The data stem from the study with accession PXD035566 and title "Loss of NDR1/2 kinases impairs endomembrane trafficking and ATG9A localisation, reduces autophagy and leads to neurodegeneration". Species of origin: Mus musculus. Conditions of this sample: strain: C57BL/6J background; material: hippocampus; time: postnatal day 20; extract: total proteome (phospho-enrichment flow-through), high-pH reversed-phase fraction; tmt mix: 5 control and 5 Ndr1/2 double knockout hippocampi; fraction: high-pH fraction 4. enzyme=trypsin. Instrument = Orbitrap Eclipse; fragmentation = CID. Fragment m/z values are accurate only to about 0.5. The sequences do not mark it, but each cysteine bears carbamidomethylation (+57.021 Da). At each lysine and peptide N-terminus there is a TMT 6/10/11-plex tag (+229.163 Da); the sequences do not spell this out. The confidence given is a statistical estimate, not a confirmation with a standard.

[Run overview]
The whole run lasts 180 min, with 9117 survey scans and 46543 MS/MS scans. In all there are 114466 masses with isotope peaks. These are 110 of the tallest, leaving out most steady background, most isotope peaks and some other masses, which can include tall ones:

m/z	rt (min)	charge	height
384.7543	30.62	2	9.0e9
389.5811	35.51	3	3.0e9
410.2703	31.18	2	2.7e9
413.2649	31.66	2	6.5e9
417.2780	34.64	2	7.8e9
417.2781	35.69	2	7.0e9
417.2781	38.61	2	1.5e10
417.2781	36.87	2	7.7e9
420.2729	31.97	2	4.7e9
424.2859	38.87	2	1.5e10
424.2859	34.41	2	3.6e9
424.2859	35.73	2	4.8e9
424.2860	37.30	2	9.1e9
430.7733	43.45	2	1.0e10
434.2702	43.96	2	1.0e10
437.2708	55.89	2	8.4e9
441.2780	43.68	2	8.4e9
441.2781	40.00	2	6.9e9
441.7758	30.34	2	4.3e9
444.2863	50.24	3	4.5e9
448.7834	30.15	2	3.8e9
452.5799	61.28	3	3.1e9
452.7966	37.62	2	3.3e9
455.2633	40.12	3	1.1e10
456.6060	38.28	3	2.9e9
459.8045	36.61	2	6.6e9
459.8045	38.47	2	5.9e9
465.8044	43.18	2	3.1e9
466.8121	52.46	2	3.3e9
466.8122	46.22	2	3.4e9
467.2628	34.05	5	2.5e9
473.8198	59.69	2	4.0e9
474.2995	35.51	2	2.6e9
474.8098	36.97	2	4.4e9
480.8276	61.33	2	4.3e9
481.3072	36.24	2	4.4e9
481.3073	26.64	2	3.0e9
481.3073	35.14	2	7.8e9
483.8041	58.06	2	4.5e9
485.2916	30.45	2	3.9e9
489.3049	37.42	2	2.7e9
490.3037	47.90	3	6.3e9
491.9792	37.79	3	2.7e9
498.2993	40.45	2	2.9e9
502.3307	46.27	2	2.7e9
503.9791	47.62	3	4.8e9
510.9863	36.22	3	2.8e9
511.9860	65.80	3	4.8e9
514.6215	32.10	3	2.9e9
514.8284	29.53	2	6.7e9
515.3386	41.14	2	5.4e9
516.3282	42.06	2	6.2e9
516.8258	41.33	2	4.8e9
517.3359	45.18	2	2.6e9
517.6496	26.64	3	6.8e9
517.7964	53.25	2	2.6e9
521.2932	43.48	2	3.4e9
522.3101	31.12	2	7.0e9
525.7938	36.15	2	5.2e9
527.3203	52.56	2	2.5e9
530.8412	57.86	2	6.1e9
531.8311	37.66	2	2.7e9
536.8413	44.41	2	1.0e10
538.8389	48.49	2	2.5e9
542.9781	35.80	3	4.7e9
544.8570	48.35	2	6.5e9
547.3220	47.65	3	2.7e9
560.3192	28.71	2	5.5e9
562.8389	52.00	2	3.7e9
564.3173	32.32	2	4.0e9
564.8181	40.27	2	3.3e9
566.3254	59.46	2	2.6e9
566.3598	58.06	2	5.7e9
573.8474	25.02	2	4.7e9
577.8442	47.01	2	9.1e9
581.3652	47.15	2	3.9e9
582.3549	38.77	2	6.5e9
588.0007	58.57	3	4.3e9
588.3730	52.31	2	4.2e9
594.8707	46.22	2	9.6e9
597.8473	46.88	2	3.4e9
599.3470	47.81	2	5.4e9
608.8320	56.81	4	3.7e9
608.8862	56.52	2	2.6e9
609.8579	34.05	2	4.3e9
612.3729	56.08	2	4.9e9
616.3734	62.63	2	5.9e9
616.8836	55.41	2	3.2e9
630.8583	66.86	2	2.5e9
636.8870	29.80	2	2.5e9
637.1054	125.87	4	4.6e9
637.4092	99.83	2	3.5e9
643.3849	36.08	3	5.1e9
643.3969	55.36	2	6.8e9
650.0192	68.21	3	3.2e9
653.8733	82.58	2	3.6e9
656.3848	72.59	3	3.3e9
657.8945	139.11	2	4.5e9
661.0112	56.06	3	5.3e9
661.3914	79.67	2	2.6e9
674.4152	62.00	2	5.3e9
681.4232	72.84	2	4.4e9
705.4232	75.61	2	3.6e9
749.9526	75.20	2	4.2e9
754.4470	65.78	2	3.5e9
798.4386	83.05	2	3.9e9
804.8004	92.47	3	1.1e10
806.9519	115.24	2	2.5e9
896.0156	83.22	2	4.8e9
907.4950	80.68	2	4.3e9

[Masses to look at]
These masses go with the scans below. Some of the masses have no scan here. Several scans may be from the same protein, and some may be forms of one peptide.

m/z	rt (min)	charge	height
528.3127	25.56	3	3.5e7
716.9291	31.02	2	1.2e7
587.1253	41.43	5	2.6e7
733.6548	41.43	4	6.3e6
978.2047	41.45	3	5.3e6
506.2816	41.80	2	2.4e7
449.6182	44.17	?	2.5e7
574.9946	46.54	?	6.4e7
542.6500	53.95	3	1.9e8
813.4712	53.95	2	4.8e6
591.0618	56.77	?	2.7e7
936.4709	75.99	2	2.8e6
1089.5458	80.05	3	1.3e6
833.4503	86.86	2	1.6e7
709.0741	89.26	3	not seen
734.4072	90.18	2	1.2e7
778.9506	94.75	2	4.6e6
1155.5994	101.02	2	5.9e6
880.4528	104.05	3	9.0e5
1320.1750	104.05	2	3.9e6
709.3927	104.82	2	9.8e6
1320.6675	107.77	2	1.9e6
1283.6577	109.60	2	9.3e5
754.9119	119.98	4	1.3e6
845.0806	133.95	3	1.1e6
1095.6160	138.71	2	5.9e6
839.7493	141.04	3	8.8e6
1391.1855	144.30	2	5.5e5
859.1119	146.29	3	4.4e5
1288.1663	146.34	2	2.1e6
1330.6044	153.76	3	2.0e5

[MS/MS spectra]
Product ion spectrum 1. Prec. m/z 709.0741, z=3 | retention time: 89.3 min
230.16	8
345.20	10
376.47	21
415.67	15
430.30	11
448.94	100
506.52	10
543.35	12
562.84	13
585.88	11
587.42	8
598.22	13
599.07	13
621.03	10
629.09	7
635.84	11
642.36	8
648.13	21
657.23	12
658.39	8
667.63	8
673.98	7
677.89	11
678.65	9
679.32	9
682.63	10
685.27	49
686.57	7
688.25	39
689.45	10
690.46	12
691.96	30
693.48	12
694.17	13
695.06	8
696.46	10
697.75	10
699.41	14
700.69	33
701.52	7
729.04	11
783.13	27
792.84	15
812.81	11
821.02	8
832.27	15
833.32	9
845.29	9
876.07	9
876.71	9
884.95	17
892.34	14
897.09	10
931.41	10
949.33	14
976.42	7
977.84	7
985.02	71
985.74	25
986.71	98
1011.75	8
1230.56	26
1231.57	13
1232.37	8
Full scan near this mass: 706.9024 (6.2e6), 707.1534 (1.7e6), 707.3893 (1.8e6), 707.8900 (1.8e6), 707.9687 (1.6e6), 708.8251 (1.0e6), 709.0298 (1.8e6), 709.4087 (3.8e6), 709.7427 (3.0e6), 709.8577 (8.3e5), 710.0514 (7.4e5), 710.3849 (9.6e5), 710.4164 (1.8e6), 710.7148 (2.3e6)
ID: unidentified

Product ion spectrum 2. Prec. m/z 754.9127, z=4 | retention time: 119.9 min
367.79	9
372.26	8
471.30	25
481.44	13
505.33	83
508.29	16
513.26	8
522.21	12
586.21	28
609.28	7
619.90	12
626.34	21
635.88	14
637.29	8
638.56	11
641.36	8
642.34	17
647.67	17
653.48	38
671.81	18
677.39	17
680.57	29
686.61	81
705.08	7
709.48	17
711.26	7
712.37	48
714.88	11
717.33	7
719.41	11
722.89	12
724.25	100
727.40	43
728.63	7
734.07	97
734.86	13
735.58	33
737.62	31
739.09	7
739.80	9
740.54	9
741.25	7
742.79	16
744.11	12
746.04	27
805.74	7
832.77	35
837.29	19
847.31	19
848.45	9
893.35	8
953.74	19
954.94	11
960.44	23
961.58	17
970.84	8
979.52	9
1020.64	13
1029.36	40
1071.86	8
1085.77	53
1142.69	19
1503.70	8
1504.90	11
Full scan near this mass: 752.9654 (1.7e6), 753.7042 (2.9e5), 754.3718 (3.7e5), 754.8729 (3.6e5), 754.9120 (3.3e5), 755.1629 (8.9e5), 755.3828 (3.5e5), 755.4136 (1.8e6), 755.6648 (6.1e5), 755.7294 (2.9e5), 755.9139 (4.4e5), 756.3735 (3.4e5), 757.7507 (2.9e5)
ID: YEALRGERPPDLETTVILPESVFR
Reliability: 90%
Other possibilities: n/a
Source protein: Cadherin EGF LAG seven-pass G-type receptor 2 (Celsr2, Q9R0M0)
Annotation:
508.29  y4
637.29  y5
734.07  y6
367.79  y6^2+
847.31  y7
960.44  y8
1503.70  y13
832.77  y22^3+
522.21  b2
586.21  b13^3+
979.52  b15^2+
653.48  b15^3+
1029.36  b16^2+
686.61  b16^3+
1085.77  b17^2+
724.25  b17^3+
837.29  b20^3+
717.33  y6-NH3
848.45  y7 isotope
961.58  y8 isotope

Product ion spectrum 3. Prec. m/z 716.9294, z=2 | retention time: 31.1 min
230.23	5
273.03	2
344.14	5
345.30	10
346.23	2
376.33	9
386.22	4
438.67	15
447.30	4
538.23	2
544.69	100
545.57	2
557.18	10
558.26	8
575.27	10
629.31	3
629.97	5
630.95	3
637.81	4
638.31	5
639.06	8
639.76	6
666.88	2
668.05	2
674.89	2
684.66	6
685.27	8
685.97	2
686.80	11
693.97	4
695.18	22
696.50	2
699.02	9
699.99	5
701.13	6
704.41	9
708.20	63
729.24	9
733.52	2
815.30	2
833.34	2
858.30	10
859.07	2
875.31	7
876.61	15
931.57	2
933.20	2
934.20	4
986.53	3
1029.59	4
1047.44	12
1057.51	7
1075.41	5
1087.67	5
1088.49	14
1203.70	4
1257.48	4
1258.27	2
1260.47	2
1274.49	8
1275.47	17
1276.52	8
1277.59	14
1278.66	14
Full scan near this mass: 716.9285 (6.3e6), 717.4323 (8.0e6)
ID: RLTEEQAK
Reliability: 99%
Other possibilities: n/a
Source protein: Disks large homolog 2 (Dlg2, Q91XM9)
Annotation:
376.33  y1
447.30  y2
575.27  y3
704.41  y4
1047.44  y7
386.22  b1
729.24  b4
858.30  b5
986.53  b6
1057.51  b7
557.18  y3-H2O
708.20  p-H2O^2+

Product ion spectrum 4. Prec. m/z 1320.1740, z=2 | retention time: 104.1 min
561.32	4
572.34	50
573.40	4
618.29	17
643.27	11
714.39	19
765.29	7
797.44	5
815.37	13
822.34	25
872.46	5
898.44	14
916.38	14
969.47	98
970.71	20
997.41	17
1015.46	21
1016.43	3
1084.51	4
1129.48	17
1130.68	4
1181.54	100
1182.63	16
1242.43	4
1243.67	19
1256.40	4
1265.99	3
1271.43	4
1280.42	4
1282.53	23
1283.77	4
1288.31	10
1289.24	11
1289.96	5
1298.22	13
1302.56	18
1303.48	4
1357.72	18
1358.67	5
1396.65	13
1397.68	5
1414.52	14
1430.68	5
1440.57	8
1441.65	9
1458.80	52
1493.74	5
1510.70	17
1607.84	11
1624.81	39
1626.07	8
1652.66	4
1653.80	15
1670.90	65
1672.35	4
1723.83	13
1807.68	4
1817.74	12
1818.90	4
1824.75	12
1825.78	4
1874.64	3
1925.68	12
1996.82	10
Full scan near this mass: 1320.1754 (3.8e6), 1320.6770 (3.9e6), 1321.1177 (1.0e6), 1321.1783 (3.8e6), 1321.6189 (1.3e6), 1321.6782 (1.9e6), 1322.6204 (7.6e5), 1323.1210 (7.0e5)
ID: IGGDAATTVNNNTPDFGFGGQK
Reliability: 99%
Other possibilities: n/a
Source protein: Far upstream element-binding protein 2 (Khsrp, Q3U0V1)
Annotation:
561.32  y3
618.29  y4
765.29  y5
822.34  y6
969.47  y7
1084.51  y8
1181.54  y9
1282.53  y10
1396.65  y11
1510.70  y12
1624.81  y13
1723.83  y14
1824.75  y15
1925.68  y16
1996.82  y17
572.34  b4
643.27  b5
714.39  b6
815.37  b7
916.38  b8
1015.46  b9
1129.48  b10
1243.67  b11
1357.72  b12
1458.80  b13
1670.90  b15
1817.74  b16
1874.64  b17
1493.74  y12-NH3
1607.84  y13-NH3
1807.68  y15-NH3
797.44  b7-H2O
898.44  b8-H2O
997.41  b9-H2O
1440.57  b13-H2O
1441.65  b13-NH3
1652.66  b15-H2O
1653.80  b15-NH3
1430.68  a13
573.40  b4 isotope
1016.43  b9 isotope
1130.68  b10 isotope
1182.63  y9 isotope
1358.67  b12 isotope
1397.68  y11 isotope
1818.90  b16 isotope
1825.78  y15 isotope

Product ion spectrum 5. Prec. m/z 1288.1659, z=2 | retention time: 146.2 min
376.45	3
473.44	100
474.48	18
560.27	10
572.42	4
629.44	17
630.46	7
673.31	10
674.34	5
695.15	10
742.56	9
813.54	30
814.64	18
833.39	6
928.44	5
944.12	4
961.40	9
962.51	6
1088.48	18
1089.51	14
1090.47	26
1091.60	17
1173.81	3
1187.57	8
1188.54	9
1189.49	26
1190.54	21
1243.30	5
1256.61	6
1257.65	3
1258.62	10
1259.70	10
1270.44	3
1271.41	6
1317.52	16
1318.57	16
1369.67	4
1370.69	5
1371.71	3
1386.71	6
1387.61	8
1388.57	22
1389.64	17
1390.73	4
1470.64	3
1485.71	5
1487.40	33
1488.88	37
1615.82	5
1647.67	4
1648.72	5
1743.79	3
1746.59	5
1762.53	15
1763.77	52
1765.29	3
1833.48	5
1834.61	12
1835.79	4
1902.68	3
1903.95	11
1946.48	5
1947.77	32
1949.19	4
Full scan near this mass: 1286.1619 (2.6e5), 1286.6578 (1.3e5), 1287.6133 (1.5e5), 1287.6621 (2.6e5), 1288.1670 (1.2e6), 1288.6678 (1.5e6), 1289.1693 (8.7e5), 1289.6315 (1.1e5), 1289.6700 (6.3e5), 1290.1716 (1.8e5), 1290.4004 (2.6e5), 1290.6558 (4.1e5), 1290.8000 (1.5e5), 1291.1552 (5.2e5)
ID: NSEICQEVQAVCDALGVPK
Reliability: 99%
Other possibilities: n/a
Source protein: Protein FAM98B (Fam98b, Q80VD1)
Annotation:
376.45  y1
473.44  y2
572.42  y3
629.44  y4
742.56  y5
813.54  y6
928.44  y7
1088.48  y8
1187.57  y9
1258.62  y10
1386.71  y11
1485.71  y12
560.27  b3
673.31  b4
833.39  b5
961.40  b6
1090.47  b7
1189.49  b8
1317.52  b9
1388.57  b10
1487.40  b11
1647.67  b12
1762.53  b13
1369.67  y11-NH3
1370.69  b10-H2O
1470.64  b11-NH3
474.48  y2 isotope
630.46  y4 isotope
674.34  b4 isotope
814.64  y6 isotope
962.51  b6 isotope
1089.51  y8 isotope
1091.60  b7 isotope
1190.54  b8 isotope
1318.57  b9 isotope
1389.64  b10 isotope

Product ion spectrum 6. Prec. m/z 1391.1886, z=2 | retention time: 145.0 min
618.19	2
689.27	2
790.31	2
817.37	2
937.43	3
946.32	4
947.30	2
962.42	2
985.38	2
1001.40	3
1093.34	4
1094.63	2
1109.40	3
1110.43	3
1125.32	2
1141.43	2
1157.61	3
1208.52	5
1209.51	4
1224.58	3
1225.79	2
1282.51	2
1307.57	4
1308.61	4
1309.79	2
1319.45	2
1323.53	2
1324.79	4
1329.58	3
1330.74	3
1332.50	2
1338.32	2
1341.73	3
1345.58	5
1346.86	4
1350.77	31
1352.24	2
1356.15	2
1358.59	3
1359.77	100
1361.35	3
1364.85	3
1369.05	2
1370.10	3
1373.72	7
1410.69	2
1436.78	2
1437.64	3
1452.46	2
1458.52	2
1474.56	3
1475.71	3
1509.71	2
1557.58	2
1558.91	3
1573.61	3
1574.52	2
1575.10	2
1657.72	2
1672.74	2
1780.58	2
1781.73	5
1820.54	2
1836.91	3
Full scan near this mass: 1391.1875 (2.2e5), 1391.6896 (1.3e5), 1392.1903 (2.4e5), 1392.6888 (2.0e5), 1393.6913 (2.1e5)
ID: unidentified

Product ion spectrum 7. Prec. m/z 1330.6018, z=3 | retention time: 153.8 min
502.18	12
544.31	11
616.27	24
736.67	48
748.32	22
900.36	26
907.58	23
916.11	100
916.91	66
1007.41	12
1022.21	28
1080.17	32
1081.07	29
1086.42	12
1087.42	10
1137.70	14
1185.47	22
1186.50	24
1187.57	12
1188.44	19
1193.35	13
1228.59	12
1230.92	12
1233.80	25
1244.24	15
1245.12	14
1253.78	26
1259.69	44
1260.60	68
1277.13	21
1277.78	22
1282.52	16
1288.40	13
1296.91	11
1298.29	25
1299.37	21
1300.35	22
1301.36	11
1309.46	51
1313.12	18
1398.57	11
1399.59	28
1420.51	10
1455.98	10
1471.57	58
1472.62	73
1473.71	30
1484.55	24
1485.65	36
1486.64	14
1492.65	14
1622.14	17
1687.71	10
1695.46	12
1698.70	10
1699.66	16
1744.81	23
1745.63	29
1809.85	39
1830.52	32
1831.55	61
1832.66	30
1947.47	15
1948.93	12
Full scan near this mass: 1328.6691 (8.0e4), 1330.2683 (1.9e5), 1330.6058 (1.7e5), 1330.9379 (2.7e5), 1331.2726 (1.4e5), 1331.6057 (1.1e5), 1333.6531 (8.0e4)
ID: VGDDFHWVN[+0.9840]GDPFDPDTFTISGM[+15.9949]GECVFVEPTR
Reliability: 70%
Other possibilities: n/a
Source protein: C-type lectin domain family 2 member L (Clec2l, P0C7M9), if the peptide is right
Annotation:
502.18  y4
748.32  y6
1007.41  y8
1193.35  y10
1484.55  y13
1698.70  y15
1080.17  y19^2+
1259.69  y22^2+
1687.71  y29^2+
1745.63  y30^2+
1831.55  y32^2+
616.27  b4
900.36  b6
1086.42  b7
1185.47  b8
1472.62  b11
736.67  b11^2+
916.11  b14^2+
1253.78  b20^2+
1296.91  b21^2+
1399.59  b23^2+
1492.65  b25^2+
1622.14  b27^2+
1695.46  b28^2+
1744.81  b29^2+
1282.52  b9-H2O
1699.66  b13-NH3
1137.70  y20^2+ or b18-H2O^2+
1188.44  b19-NH3^2+ or b19-H2O^2+
1087.42  b7 isotope
1473.71  b11 isotope

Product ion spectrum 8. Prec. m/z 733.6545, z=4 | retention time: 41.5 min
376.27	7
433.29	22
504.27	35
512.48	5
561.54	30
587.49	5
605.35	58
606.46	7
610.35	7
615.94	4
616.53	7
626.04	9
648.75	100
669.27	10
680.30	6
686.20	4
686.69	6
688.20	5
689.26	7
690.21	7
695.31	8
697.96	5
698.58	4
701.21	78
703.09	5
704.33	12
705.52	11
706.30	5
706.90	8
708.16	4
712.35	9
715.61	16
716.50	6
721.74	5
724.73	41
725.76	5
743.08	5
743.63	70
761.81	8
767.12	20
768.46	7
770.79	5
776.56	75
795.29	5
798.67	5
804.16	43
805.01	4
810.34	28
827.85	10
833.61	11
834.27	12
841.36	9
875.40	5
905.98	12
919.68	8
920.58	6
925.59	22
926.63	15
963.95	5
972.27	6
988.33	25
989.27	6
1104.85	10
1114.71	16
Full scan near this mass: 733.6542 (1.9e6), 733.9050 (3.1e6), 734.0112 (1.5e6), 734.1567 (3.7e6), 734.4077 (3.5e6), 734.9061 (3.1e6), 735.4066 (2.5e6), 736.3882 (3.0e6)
ID: KHGGPADEERHVGDLGNVTAGK
Reliability: 99%
Other possibilities: n/a
Source protein: Superoxide dismutase [Cu-Zn] (Sod1, P08228)
Annotation:
376.27  y1
433.29  y2
504.27  y3
605.35  y4
704.33  y5
875.40  y7
841.36  y14^2+
1104.85  y20^2+
626.04  b8^2+
648.75  b14^3+
1114.71  b17^2+
743.63  b17^3+
561.54  y14^3+ or b7^2+
827.85  b11-H2O^2+ or b20-H2O^3+
905.98  y15^2+ or b13-H2O^2+
606.46  y4 isotope

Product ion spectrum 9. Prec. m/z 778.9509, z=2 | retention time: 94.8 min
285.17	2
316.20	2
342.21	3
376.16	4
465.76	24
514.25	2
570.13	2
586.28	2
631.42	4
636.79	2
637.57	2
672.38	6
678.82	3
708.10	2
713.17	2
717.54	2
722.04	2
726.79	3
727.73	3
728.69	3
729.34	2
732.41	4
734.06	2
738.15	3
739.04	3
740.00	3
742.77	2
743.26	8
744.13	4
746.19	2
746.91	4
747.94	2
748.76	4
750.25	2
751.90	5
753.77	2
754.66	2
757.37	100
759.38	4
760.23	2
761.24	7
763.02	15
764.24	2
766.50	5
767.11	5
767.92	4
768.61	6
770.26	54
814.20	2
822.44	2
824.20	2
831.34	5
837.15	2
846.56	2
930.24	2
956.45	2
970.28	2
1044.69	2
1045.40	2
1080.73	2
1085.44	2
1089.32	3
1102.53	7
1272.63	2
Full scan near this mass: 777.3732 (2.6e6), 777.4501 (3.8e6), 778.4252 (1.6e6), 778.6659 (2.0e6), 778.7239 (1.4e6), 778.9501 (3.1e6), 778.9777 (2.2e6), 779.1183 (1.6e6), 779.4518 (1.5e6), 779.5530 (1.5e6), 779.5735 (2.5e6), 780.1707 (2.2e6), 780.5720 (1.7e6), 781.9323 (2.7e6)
ID: LFPRDEHGK
Reliability: 55%
Other possibilities: ELEARQEALLR 5%
The fragments do not clearly separate these candidates.
Source protein: 3-alpha-hydroxysteroid dehydrogenase type 1 (Akr1c14, Q91WT7), if the peptide is right
Annotation (best match):
376.16  y1
770.26  p-H2O^2+

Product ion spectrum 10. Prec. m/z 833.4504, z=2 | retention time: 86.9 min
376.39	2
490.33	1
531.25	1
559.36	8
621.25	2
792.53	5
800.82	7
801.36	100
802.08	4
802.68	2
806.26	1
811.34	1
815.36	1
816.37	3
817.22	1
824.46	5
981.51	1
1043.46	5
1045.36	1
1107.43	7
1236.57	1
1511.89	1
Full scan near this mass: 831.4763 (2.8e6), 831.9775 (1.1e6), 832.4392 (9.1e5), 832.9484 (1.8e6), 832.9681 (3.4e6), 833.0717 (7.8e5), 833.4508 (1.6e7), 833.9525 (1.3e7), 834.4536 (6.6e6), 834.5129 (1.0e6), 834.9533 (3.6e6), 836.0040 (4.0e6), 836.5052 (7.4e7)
ID: SLEPLM[+15.9949]EMNK
Reliability: 90%
Other possibilities: n/a
Source protein: Disks large homolog 2 (Dlg2, Q91XM9)
Annotation:
490.33  y2
621.25  y3
1107.43  y7
559.36  b3
531.25  a3
824.46  p-H2O^2+

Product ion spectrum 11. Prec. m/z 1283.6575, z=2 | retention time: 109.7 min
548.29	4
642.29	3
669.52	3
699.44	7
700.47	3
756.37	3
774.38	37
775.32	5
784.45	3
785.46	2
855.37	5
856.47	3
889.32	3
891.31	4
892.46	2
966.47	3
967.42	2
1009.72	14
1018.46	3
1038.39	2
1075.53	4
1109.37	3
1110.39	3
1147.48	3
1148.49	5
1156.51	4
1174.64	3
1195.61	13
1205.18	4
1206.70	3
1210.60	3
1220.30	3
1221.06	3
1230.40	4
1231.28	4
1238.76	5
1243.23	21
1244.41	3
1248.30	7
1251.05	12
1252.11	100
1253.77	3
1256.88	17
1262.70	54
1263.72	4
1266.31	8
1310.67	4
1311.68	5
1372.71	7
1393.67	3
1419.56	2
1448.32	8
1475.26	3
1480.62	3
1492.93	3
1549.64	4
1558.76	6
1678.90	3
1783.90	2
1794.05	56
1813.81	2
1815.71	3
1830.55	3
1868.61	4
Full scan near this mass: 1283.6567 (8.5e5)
ID: VNAQAAAYEYM[+15.9949]AAYIEN[+0.9840]AK
Reliability: 25%
Other possibilities: VNAQAAAYEYM[+15.9949]AAYIENAK picked at isotope +1 15%
A deamidated peptide is hard to tell from a heavier isotope of the unmodified one.
Source protein: COP9 signalosome complex subunit 5 (Cops5, O35864), if the peptide is right
Annotation (best match):
1038.39  y7
1256.88  y9
1419.56  y10
642.29  b4
784.45  b6
855.37  b7
1147.48  b9
1310.67  b10
1238.76  y9-H2O
756.37  a6

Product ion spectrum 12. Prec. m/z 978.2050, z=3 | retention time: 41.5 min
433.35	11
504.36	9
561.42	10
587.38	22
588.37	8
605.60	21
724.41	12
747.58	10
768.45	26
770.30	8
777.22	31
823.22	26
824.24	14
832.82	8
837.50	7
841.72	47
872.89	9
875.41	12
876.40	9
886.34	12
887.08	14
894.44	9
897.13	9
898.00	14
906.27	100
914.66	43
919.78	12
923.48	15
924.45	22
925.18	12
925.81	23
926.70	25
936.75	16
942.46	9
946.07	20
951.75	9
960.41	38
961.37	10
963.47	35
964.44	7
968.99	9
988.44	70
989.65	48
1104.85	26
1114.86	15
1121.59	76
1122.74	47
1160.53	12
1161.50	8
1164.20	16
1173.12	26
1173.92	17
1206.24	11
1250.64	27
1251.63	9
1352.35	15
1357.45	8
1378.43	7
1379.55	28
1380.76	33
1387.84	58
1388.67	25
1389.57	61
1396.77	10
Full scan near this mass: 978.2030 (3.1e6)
ID: KHGGPADEERHVGDLGNVTAGK picked at isotope +1
Reliability: 99%
Other possibilities: n/a
Source protein: Superoxide dismutase [Cu-Zn] (Sod1, P08228)
Annotation:
433.35  y2
504.36  y3
875.41  y7
988.44  y8
1160.53  y10
1396.77  y12
777.22  y13^2+
841.72  y14^2+
906.27  y15^2+
963.47  y16^2+
1104.85  y20^2+
1173.12  y21^2+
587.38  b1
724.41  b2
1121.59  b7
1250.64  b8
1379.55  b9
886.34  b12^2+
914.66  b13^2+
1114.86  b17^2+
561.42  b7^2+ or y14^3+
1164.20  b18^2+ or y21-H2O^2+
876.40  y7 isotope
1122.74  b7 isotope
1161.50  y10 isotope
1251.63  b8 isotope

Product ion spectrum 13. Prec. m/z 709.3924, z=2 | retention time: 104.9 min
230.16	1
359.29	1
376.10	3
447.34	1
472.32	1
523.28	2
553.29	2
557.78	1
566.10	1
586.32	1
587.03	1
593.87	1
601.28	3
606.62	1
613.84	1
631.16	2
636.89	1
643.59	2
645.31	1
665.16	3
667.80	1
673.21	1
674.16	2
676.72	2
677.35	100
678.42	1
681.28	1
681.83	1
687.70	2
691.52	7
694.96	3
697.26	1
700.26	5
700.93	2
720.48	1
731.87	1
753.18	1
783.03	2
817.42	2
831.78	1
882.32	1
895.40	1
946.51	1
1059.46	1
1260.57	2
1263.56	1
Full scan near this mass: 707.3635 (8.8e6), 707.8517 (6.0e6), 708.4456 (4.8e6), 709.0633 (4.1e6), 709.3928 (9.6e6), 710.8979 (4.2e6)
ID: ELEFM[+15.9949]FK
Reliability: 90%
Other possibilities: n/a
Source protein: C-type lectin domain family 2 member L (Clec2l, P0C7M9)
Annotation:
376.10  y1
601.28  b3
700.26  p-H2O^2+

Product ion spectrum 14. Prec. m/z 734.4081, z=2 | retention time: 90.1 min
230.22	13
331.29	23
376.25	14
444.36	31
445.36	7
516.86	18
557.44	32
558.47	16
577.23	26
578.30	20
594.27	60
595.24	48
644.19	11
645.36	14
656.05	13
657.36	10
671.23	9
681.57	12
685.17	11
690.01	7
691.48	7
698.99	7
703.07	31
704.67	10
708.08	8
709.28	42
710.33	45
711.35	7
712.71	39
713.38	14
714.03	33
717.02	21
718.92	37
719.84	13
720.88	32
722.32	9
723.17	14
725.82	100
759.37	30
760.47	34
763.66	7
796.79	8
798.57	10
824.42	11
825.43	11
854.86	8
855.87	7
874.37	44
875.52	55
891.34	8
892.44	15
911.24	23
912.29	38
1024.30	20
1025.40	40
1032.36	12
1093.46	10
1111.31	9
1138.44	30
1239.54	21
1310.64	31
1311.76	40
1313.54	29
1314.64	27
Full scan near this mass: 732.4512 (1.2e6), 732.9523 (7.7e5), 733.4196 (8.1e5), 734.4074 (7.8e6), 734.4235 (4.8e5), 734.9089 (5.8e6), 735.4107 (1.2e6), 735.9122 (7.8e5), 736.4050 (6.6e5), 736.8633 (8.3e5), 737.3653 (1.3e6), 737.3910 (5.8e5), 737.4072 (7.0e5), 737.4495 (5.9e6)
ID: VDLSDFEGK
Reliability: 99%
Other possibilities: n/a
Source protein: Ficolin-2 (Fcn2, O70497)
Annotation:
376.25  y1
709.28  y4
824.42  y5
911.24  y6
444.36  b2
557.44  b3
644.19  b4
759.37  b5
691.48  y4-H2O
725.82  p-H2O^2+
445.36  b2 isotope
558.47  b3 isotope

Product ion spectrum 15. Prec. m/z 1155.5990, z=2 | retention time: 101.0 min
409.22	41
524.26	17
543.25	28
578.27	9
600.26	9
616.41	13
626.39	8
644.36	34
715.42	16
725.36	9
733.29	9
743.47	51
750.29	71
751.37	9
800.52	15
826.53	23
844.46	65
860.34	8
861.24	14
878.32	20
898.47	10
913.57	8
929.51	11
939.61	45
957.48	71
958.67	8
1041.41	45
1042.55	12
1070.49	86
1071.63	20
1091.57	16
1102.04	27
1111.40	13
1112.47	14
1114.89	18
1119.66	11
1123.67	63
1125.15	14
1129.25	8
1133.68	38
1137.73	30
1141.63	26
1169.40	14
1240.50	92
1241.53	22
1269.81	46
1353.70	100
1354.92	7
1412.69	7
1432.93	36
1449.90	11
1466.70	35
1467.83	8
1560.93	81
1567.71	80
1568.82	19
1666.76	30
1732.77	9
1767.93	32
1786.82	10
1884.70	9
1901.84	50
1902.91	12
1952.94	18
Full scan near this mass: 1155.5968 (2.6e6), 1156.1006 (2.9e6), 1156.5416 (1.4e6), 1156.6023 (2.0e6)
ID: GAGQTVTIIAQYQPEDYAR
Reliability: 99%
Other possibilities: n/a
Source protein: Disks large homolog 2 (Dlg2, Q91XM9)
Annotation:
409.22  y3
524.26  y4
750.29  y6
878.32  y7
1041.41  y8
1169.40  y9
1240.50  y10
1353.70  y11
1466.70  y12
1567.71  y13
1666.76  y14
1767.93  y15
1952.94  y17
543.25  b4
644.36  b5
743.47  b6
844.46  b7
957.48  b8
1070.49  b9
1141.63  b10
1269.81  b11
1560.93  b13
1786.82  b15
1901.84  b16
733.29  y6-NH3
860.34  y7-H2O
861.24  y7-NH3
626.39  b5-H2O
725.36  b6-H2O
826.53  b7-H2O
1123.67  b10-H2O
616.41  a5
715.42  a6
929.51  a8
939.61  b8-H2O or y16-H2O^2+
751.37  y6 isotope
958.67  b8 isotope
1042.55  y8 isotope
1071.63  b9 isotope
1241.53  y10 isotope
1467.83  y12 isotope
1568.82  y13 isotope
1902.91  b16 isotope

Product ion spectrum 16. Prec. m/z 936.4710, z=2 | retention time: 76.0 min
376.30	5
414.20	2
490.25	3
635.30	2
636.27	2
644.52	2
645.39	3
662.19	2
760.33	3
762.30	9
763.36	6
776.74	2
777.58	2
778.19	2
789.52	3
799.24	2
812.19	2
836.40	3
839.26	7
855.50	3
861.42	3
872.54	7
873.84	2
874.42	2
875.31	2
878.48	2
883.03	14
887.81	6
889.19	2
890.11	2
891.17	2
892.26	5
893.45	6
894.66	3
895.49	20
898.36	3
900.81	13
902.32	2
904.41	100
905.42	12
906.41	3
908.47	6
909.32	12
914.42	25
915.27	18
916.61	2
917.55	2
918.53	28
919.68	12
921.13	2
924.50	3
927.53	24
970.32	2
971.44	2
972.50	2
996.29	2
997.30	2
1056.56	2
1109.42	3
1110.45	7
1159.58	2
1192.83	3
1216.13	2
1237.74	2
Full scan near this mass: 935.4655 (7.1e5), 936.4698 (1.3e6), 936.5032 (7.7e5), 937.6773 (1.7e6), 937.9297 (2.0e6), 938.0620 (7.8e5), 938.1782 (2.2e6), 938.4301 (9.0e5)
ID: ALYSTAM[+15.9949]ESIQGEAR
Reliability: 70%
Other possibilities: n/a
Source protein: Phosphatidylinositol 4-phosphate 5-kinase type-1 alpha (Pip5k1a, P70182), if the peptide is right
Annotation:
760.33  y7
836.40  b6
927.53  p-H2O^2+

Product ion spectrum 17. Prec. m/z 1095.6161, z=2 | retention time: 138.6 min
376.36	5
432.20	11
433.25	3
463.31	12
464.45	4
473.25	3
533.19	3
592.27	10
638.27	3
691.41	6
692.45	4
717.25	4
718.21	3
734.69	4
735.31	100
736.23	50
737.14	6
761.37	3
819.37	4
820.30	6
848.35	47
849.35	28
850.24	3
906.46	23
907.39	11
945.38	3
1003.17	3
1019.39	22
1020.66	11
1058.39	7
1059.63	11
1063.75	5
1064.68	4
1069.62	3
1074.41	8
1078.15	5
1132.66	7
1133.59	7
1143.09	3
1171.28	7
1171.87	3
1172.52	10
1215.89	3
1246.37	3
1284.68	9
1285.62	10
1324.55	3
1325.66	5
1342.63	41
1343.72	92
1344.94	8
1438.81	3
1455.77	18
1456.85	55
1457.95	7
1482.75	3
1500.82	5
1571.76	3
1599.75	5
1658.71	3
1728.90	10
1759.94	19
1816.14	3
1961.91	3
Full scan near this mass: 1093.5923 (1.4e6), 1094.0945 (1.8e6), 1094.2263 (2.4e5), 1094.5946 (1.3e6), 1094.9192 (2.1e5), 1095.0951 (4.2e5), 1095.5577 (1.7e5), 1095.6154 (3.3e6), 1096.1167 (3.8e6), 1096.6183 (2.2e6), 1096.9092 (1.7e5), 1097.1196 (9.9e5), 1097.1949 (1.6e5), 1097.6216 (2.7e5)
ID: SDTSDIPLLLSQVESK
Reliability: 99%
Other possibilities: n/a
Source protein: Protein FAM98B (Fam98b, Q80VD1)
Annotation:
376.36  y1
463.31  y2
592.27  y3
691.41  y4
819.37  y5
906.46  y6
1019.39  y7
1132.66  y8
1342.63  y10
1455.77  y11
432.20  b2
533.19  b3
735.31  b5
848.35  b6
945.38  b7
1058.39  b8
1284.68  b10
1325.66  y10-NH3
1438.81  y11-NH3
717.25  b5-H2O
1482.75  b12-NH3
820.30  a6
1343.72  a11
433.25  b2 isotope
464.45  y2 isotope
736.23  b5 isotope
849.35  b6 isotope
907.39  y6 isotope

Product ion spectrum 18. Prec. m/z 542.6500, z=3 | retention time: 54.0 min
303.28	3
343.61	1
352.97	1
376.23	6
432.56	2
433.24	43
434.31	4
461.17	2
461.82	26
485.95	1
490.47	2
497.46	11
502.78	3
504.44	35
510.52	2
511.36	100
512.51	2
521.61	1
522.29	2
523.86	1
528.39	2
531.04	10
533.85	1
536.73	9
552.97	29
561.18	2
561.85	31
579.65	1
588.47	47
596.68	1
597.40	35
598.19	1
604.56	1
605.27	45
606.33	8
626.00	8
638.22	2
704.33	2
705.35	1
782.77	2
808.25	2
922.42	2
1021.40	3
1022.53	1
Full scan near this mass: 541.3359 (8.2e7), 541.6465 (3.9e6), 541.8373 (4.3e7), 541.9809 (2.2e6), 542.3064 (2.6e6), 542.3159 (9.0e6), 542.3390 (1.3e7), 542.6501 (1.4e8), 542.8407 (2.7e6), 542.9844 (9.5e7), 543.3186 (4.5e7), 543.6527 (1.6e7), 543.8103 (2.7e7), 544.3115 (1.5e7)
Compared with scan 8, the neutral mass is about 1305.66 Da lighter. Recurring here: that scan's y1, y2, y3, y4 and y5. Shifted by that mass, divided by the ion's charge: scan 8's b17^2+ to 461.82 (b7^2+ here).
ID: HVGDLGNVTAGK
Reliability: 99%
Other possibilities: n/a
Source protein: Superoxide dismutase [Cu-Zn] (Sod1, P08228)
Annotation:
376.23  y1
433.24  y2
504.44  y3
605.27  y4
303.28  y4^2+
704.33  y5
638.22  b4
808.25  b6
922.42  b7
461.82  b7^2+
1021.40  b8
511.36  b8^2+
561.85  b9^2+
597.40  b10^2+
626.00  b11^2+
588.47  b10-H2O^2+
536.73  p-H2O^3+
434.31  y2 isotope
606.33  y4 isotope
1022.53  b8 isotope

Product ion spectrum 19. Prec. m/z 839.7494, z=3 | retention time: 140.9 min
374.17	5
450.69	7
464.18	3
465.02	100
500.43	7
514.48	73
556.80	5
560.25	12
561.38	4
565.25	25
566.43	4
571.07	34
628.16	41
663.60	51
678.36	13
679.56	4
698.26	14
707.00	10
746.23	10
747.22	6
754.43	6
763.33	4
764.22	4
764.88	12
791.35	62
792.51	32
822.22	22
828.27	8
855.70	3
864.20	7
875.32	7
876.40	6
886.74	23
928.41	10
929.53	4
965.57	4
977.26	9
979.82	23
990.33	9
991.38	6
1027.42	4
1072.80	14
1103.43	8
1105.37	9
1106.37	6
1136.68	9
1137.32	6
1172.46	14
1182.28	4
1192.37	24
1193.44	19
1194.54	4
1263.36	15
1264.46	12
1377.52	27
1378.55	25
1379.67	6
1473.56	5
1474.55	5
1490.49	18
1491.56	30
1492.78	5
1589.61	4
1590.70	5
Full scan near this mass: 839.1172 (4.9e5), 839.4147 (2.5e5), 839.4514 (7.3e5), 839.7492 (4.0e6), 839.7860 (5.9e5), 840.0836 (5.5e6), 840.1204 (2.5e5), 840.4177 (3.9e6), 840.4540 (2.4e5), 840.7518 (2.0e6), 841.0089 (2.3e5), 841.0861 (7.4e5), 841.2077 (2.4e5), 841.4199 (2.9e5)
ID: YGDILHVINASDDEWWQAR
Reliability: 99%
Other possibilities: n/a
Source protein: Disks large homolog 2 (Dlg2, Q91XM9) (or a close relative)
Annotation:
374.17  y3
560.25  y4
875.32  y6
990.33  y7
1105.37  y8
1192.37  y9
1263.36  y10
1377.52  y11
1490.49  y12
1589.61  y13
977.26  y16^2+
565.25  b3
678.36  b4
791.35  b5
928.41  b6
465.02  b6^2+
1027.42  b7
514.48  b7^2+
571.07  b8^2+
628.16  b9^2+
663.60  b10^2+
707.00  b11^2+
764.88  b12^2+
822.22  b13^2+
886.74  b14^2+
979.82  b15^2+
1072.80  b16^2+
1136.68  b17^2+
1172.46  b18^2+
1473.56  y12-NH3
698.26  b11-NH3^2+ or b11-H2O^2+
746.23  y5 or y12^2+
561.38  y4 isotope
566.43  b3 isotope
792.51  b5 isotope
929.53  b6 isotope
991.38  y7 isotope
1106.37  y8 isotope
1193.44  y9 isotope
1264.46  y10 isotope
1378.55  y11 isotope
1474.55  y12-NH3 isotope
1590.70  y13 isotope

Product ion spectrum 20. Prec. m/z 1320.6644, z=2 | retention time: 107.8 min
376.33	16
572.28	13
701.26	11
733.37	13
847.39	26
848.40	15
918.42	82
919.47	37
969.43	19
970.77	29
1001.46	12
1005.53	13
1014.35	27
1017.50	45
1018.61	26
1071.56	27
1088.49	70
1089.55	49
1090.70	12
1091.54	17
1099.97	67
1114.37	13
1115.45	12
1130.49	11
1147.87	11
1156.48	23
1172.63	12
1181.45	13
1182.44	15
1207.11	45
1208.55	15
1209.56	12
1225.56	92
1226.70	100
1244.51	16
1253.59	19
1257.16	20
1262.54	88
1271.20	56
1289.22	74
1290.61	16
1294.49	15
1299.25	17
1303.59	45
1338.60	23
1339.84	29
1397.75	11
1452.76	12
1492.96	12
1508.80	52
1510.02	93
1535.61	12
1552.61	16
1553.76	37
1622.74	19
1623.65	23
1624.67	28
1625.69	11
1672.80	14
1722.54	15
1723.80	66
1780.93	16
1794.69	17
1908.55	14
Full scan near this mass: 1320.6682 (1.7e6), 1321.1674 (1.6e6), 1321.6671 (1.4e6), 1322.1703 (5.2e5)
ID: IGGDAATTVN[+0.9840]NNTPDFGFGGQK
Reliability: 30%
Other possibilities: IGGDAATTVNN[+0.9840]NTPDFGFGGQK 10%; IGGDAATTVNNN[+0.9840]TPDFGFGGQK 5%
Localization is not certain.
Source protein: Far upstream element-binding protein 2 (Khsrp, Q3U0V1), if the peptide is right
Annotation (best match):
376.33  y1
969.43  y7
1181.45  y9
572.28  b4
1130.49  b10
1244.51  b11
1226.70  b11-H2O

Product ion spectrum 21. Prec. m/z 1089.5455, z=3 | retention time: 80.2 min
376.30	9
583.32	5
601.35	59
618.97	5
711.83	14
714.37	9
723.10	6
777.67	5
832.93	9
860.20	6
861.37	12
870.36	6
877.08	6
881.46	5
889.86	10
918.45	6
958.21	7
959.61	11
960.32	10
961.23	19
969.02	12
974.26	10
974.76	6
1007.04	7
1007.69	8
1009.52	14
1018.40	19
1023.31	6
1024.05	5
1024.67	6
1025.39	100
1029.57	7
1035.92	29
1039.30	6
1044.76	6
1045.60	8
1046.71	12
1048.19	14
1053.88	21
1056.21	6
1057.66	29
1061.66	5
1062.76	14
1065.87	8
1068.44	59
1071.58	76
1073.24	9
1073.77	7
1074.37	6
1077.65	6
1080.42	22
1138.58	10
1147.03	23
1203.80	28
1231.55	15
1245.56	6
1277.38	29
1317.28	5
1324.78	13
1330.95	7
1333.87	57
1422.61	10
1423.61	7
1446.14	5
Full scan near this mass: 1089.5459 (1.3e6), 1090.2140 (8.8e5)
ID: GGPPGQFHDNAN[+0.9840]GGQNGTVQEIM[+15.9949]IPAGK
Reliability: 85%
Other possibilities: GGPPGQFHDN[+0.9840]ANGGQNGTVQEIM[+15.9949]IPAGK 10%
Localization is not certain.
Source protein: Far upstream element-binding protein 2 (Khsrp, Q3U0V1)
Annotation (best match):
376.30  y1
601.35  y4
714.37  y5
861.37  y6
1231.55  y9
1073.24  y19^2+
870.36  b7
618.97  b10^2+
1422.61  b12
711.83  b12^2+
832.93  b15^2+
889.86  b16^2+
918.45  b17^2+
969.02  b18^2+
1018.40  b19^2+
1147.03  b21^2+
1203.80  b22^2+
1277.38  b23^2+
1333.87  b24^2+
1446.14  b27^2+
583.32  y4-H2O
1007.04  y18-H2O^2+
1009.52  b19-H2O^2+
1324.78  b24-H2O^2+
960.32  b18-NH3^2+ or b18-H2O^2+
1423.61  b12 isotope

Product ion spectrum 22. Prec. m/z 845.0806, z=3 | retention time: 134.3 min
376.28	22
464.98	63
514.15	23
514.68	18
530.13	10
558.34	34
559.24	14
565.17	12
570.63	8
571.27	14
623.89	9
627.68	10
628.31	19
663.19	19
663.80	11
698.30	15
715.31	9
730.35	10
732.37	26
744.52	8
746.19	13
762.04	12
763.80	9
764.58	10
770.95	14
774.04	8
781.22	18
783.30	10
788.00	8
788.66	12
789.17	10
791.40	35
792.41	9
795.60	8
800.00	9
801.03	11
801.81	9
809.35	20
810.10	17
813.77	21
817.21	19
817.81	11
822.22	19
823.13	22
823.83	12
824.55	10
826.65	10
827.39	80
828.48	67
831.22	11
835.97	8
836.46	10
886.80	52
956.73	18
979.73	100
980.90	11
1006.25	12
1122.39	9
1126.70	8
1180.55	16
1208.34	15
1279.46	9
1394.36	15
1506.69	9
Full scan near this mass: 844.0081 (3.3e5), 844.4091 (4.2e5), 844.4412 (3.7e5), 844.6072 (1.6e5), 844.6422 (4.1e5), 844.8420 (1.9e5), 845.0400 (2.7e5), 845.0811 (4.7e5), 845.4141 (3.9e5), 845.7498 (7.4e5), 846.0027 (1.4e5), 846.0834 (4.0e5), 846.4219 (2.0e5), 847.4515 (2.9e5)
Relative to scan 19, the neutral mass is about 15.99 Da heavier. Recurring here: scan 19's b5, b6^2+, b9^2+, b10^2+, b12^2+, b13^2+, b14^2+ and b15^2+. Moved by the same mass, divided by the ion's charge: that scan's b18^2+ to 1180.55, y7 to 1006.25, y9 to 1208.34, y10 to 1279.46, y12 to 1506.69.
ID: YGDILHVINASDDEWW[+15.9949]QAR
Reliability: 70%
Other possibilities: n/a
Source protein: Disks large homolog 2 (Dlg2, Q91XM9) (or a close relative), if the peptide is right
Annotation:
1006.25  y7
1208.34  y9
1279.46  y10
1506.69  y12
565.17  b3
791.40  b5
464.98  b6^2+
628.31  b9^2+
663.80  b10^2+
764.58  b12^2+
822.22  b13^2+
886.80  b14^2+
979.73  b15^2+
1180.55  b18^2+
558.34  y4-H2O
559.24  y4-H2O isotope
792.41  b5 isotope

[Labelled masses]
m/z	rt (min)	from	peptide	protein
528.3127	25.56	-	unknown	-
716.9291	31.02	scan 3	RLTEEQAK	Dlg2
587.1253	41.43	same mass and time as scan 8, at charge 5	KHGGPADEERHVGDLGNVTAGK	Sod1
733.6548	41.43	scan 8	KHGGPADEERHVGDLGNVTAGK	Sod1
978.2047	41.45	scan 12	KHGGPADEERHVGDLGNVTAGK picked at isotope +1	Sod1
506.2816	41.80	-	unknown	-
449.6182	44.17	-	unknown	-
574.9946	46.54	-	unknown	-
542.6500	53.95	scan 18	HVGDLGNVTAGK	Sod1
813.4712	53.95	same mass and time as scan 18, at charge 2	HVGDLGNVTAGK	Sod1
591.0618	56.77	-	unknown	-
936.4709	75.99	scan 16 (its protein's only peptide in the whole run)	ALYSTAM[+15.9949]ESIQGEAR (uncertain)	Pip5k1a, if the peptide is right (rests on one peptide)
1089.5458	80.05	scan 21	GGPPGQFHDNAN[+0.9840]GGQNGTVQEIM[+15.9949]IPAGK (site uncertain)	Khsrp
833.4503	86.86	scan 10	SLEPLM[+15.9949]EMNK	Dlg2
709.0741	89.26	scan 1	unknown	-
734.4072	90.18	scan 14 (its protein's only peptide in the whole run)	VDLSDFEGK	Fcn2 (rests on one peptide)
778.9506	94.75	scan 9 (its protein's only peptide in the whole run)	LFPRDEHGK (uncertain)	Akr1c14, if the peptide is right (rests on one peptide)
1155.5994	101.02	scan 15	GAGQTVTIIAQYQPEDYAR	Dlg2
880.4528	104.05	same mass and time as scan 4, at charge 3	IGGDAATTVNNNTPDFGFGGQK	Khsrp
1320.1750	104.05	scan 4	IGGDAATTVNNNTPDFGFGGQK	Khsrp
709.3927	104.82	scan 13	ELEFM[+15.9949]FK	Clec2l
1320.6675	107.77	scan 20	IGGDAATTVN[+0.9840]NNTPDFGFGGQK (only a guess)	Khsrp, if the peptide is right
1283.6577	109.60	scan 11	VNAQAAAYEYM[+15.9949]AAYIEN[+0.9840]AK (only a guess)	Cops5, if the peptide is right
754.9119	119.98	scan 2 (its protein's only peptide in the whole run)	YEALRGERPPDLETTVILPESVFR	Celsr2 (rests on one peptide)
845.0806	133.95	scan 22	YGDILHVINASDDEWW[+15.9949]QAR (uncertain)	Dlg2 (or a close relative), if the peptide is right
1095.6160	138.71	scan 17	SDTSDIPLLLSQVESK	Fam98b
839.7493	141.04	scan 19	YGDILHVINASDDEWWQAR	Dlg2 (or a close relative)
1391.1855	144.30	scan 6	unknown	-
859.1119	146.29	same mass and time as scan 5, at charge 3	NSEICQEVQAVCDALGVPK	Fam98b
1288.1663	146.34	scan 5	NSEICQEVQAVCDALGVPK	Fam98b
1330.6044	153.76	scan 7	VGDDFHWVN[+0.9840]GDPFDPDTFTISGM[+15.9949]GECVFVEPTR (uncertain)	Clec2l, if the peptide is right

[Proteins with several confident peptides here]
- Scans 3, 10, 15 and 19: 4 peptides of Disks large homolog 2 (Dlg2, Q91XM9). These scans cover residues 489-507, 564-582 and 782-799 of its 852 residues. 1 of the peptides could also come from a close relative. Scan 22 may belong here too.
- Scans 4 and 21: 2 peptides of Far upstream element-binding protein 2 (Khsrp, Q3U0V1). These scans cover residues 89-110 and 218-245 of its 748 residues. Scan 20 may belong here too.
- Scans 5 and 17: 2 peptides of Protein FAM98B (Fam98b, Q80VD1). These scans cover residues 143-177 of its 429 residues.
- Scans 8, 12 and 18: 2 peptides of Superoxide dismutase [Cu-Zn] (Sod1, P08228). These scans cover residues 71-92 of its 154 residues.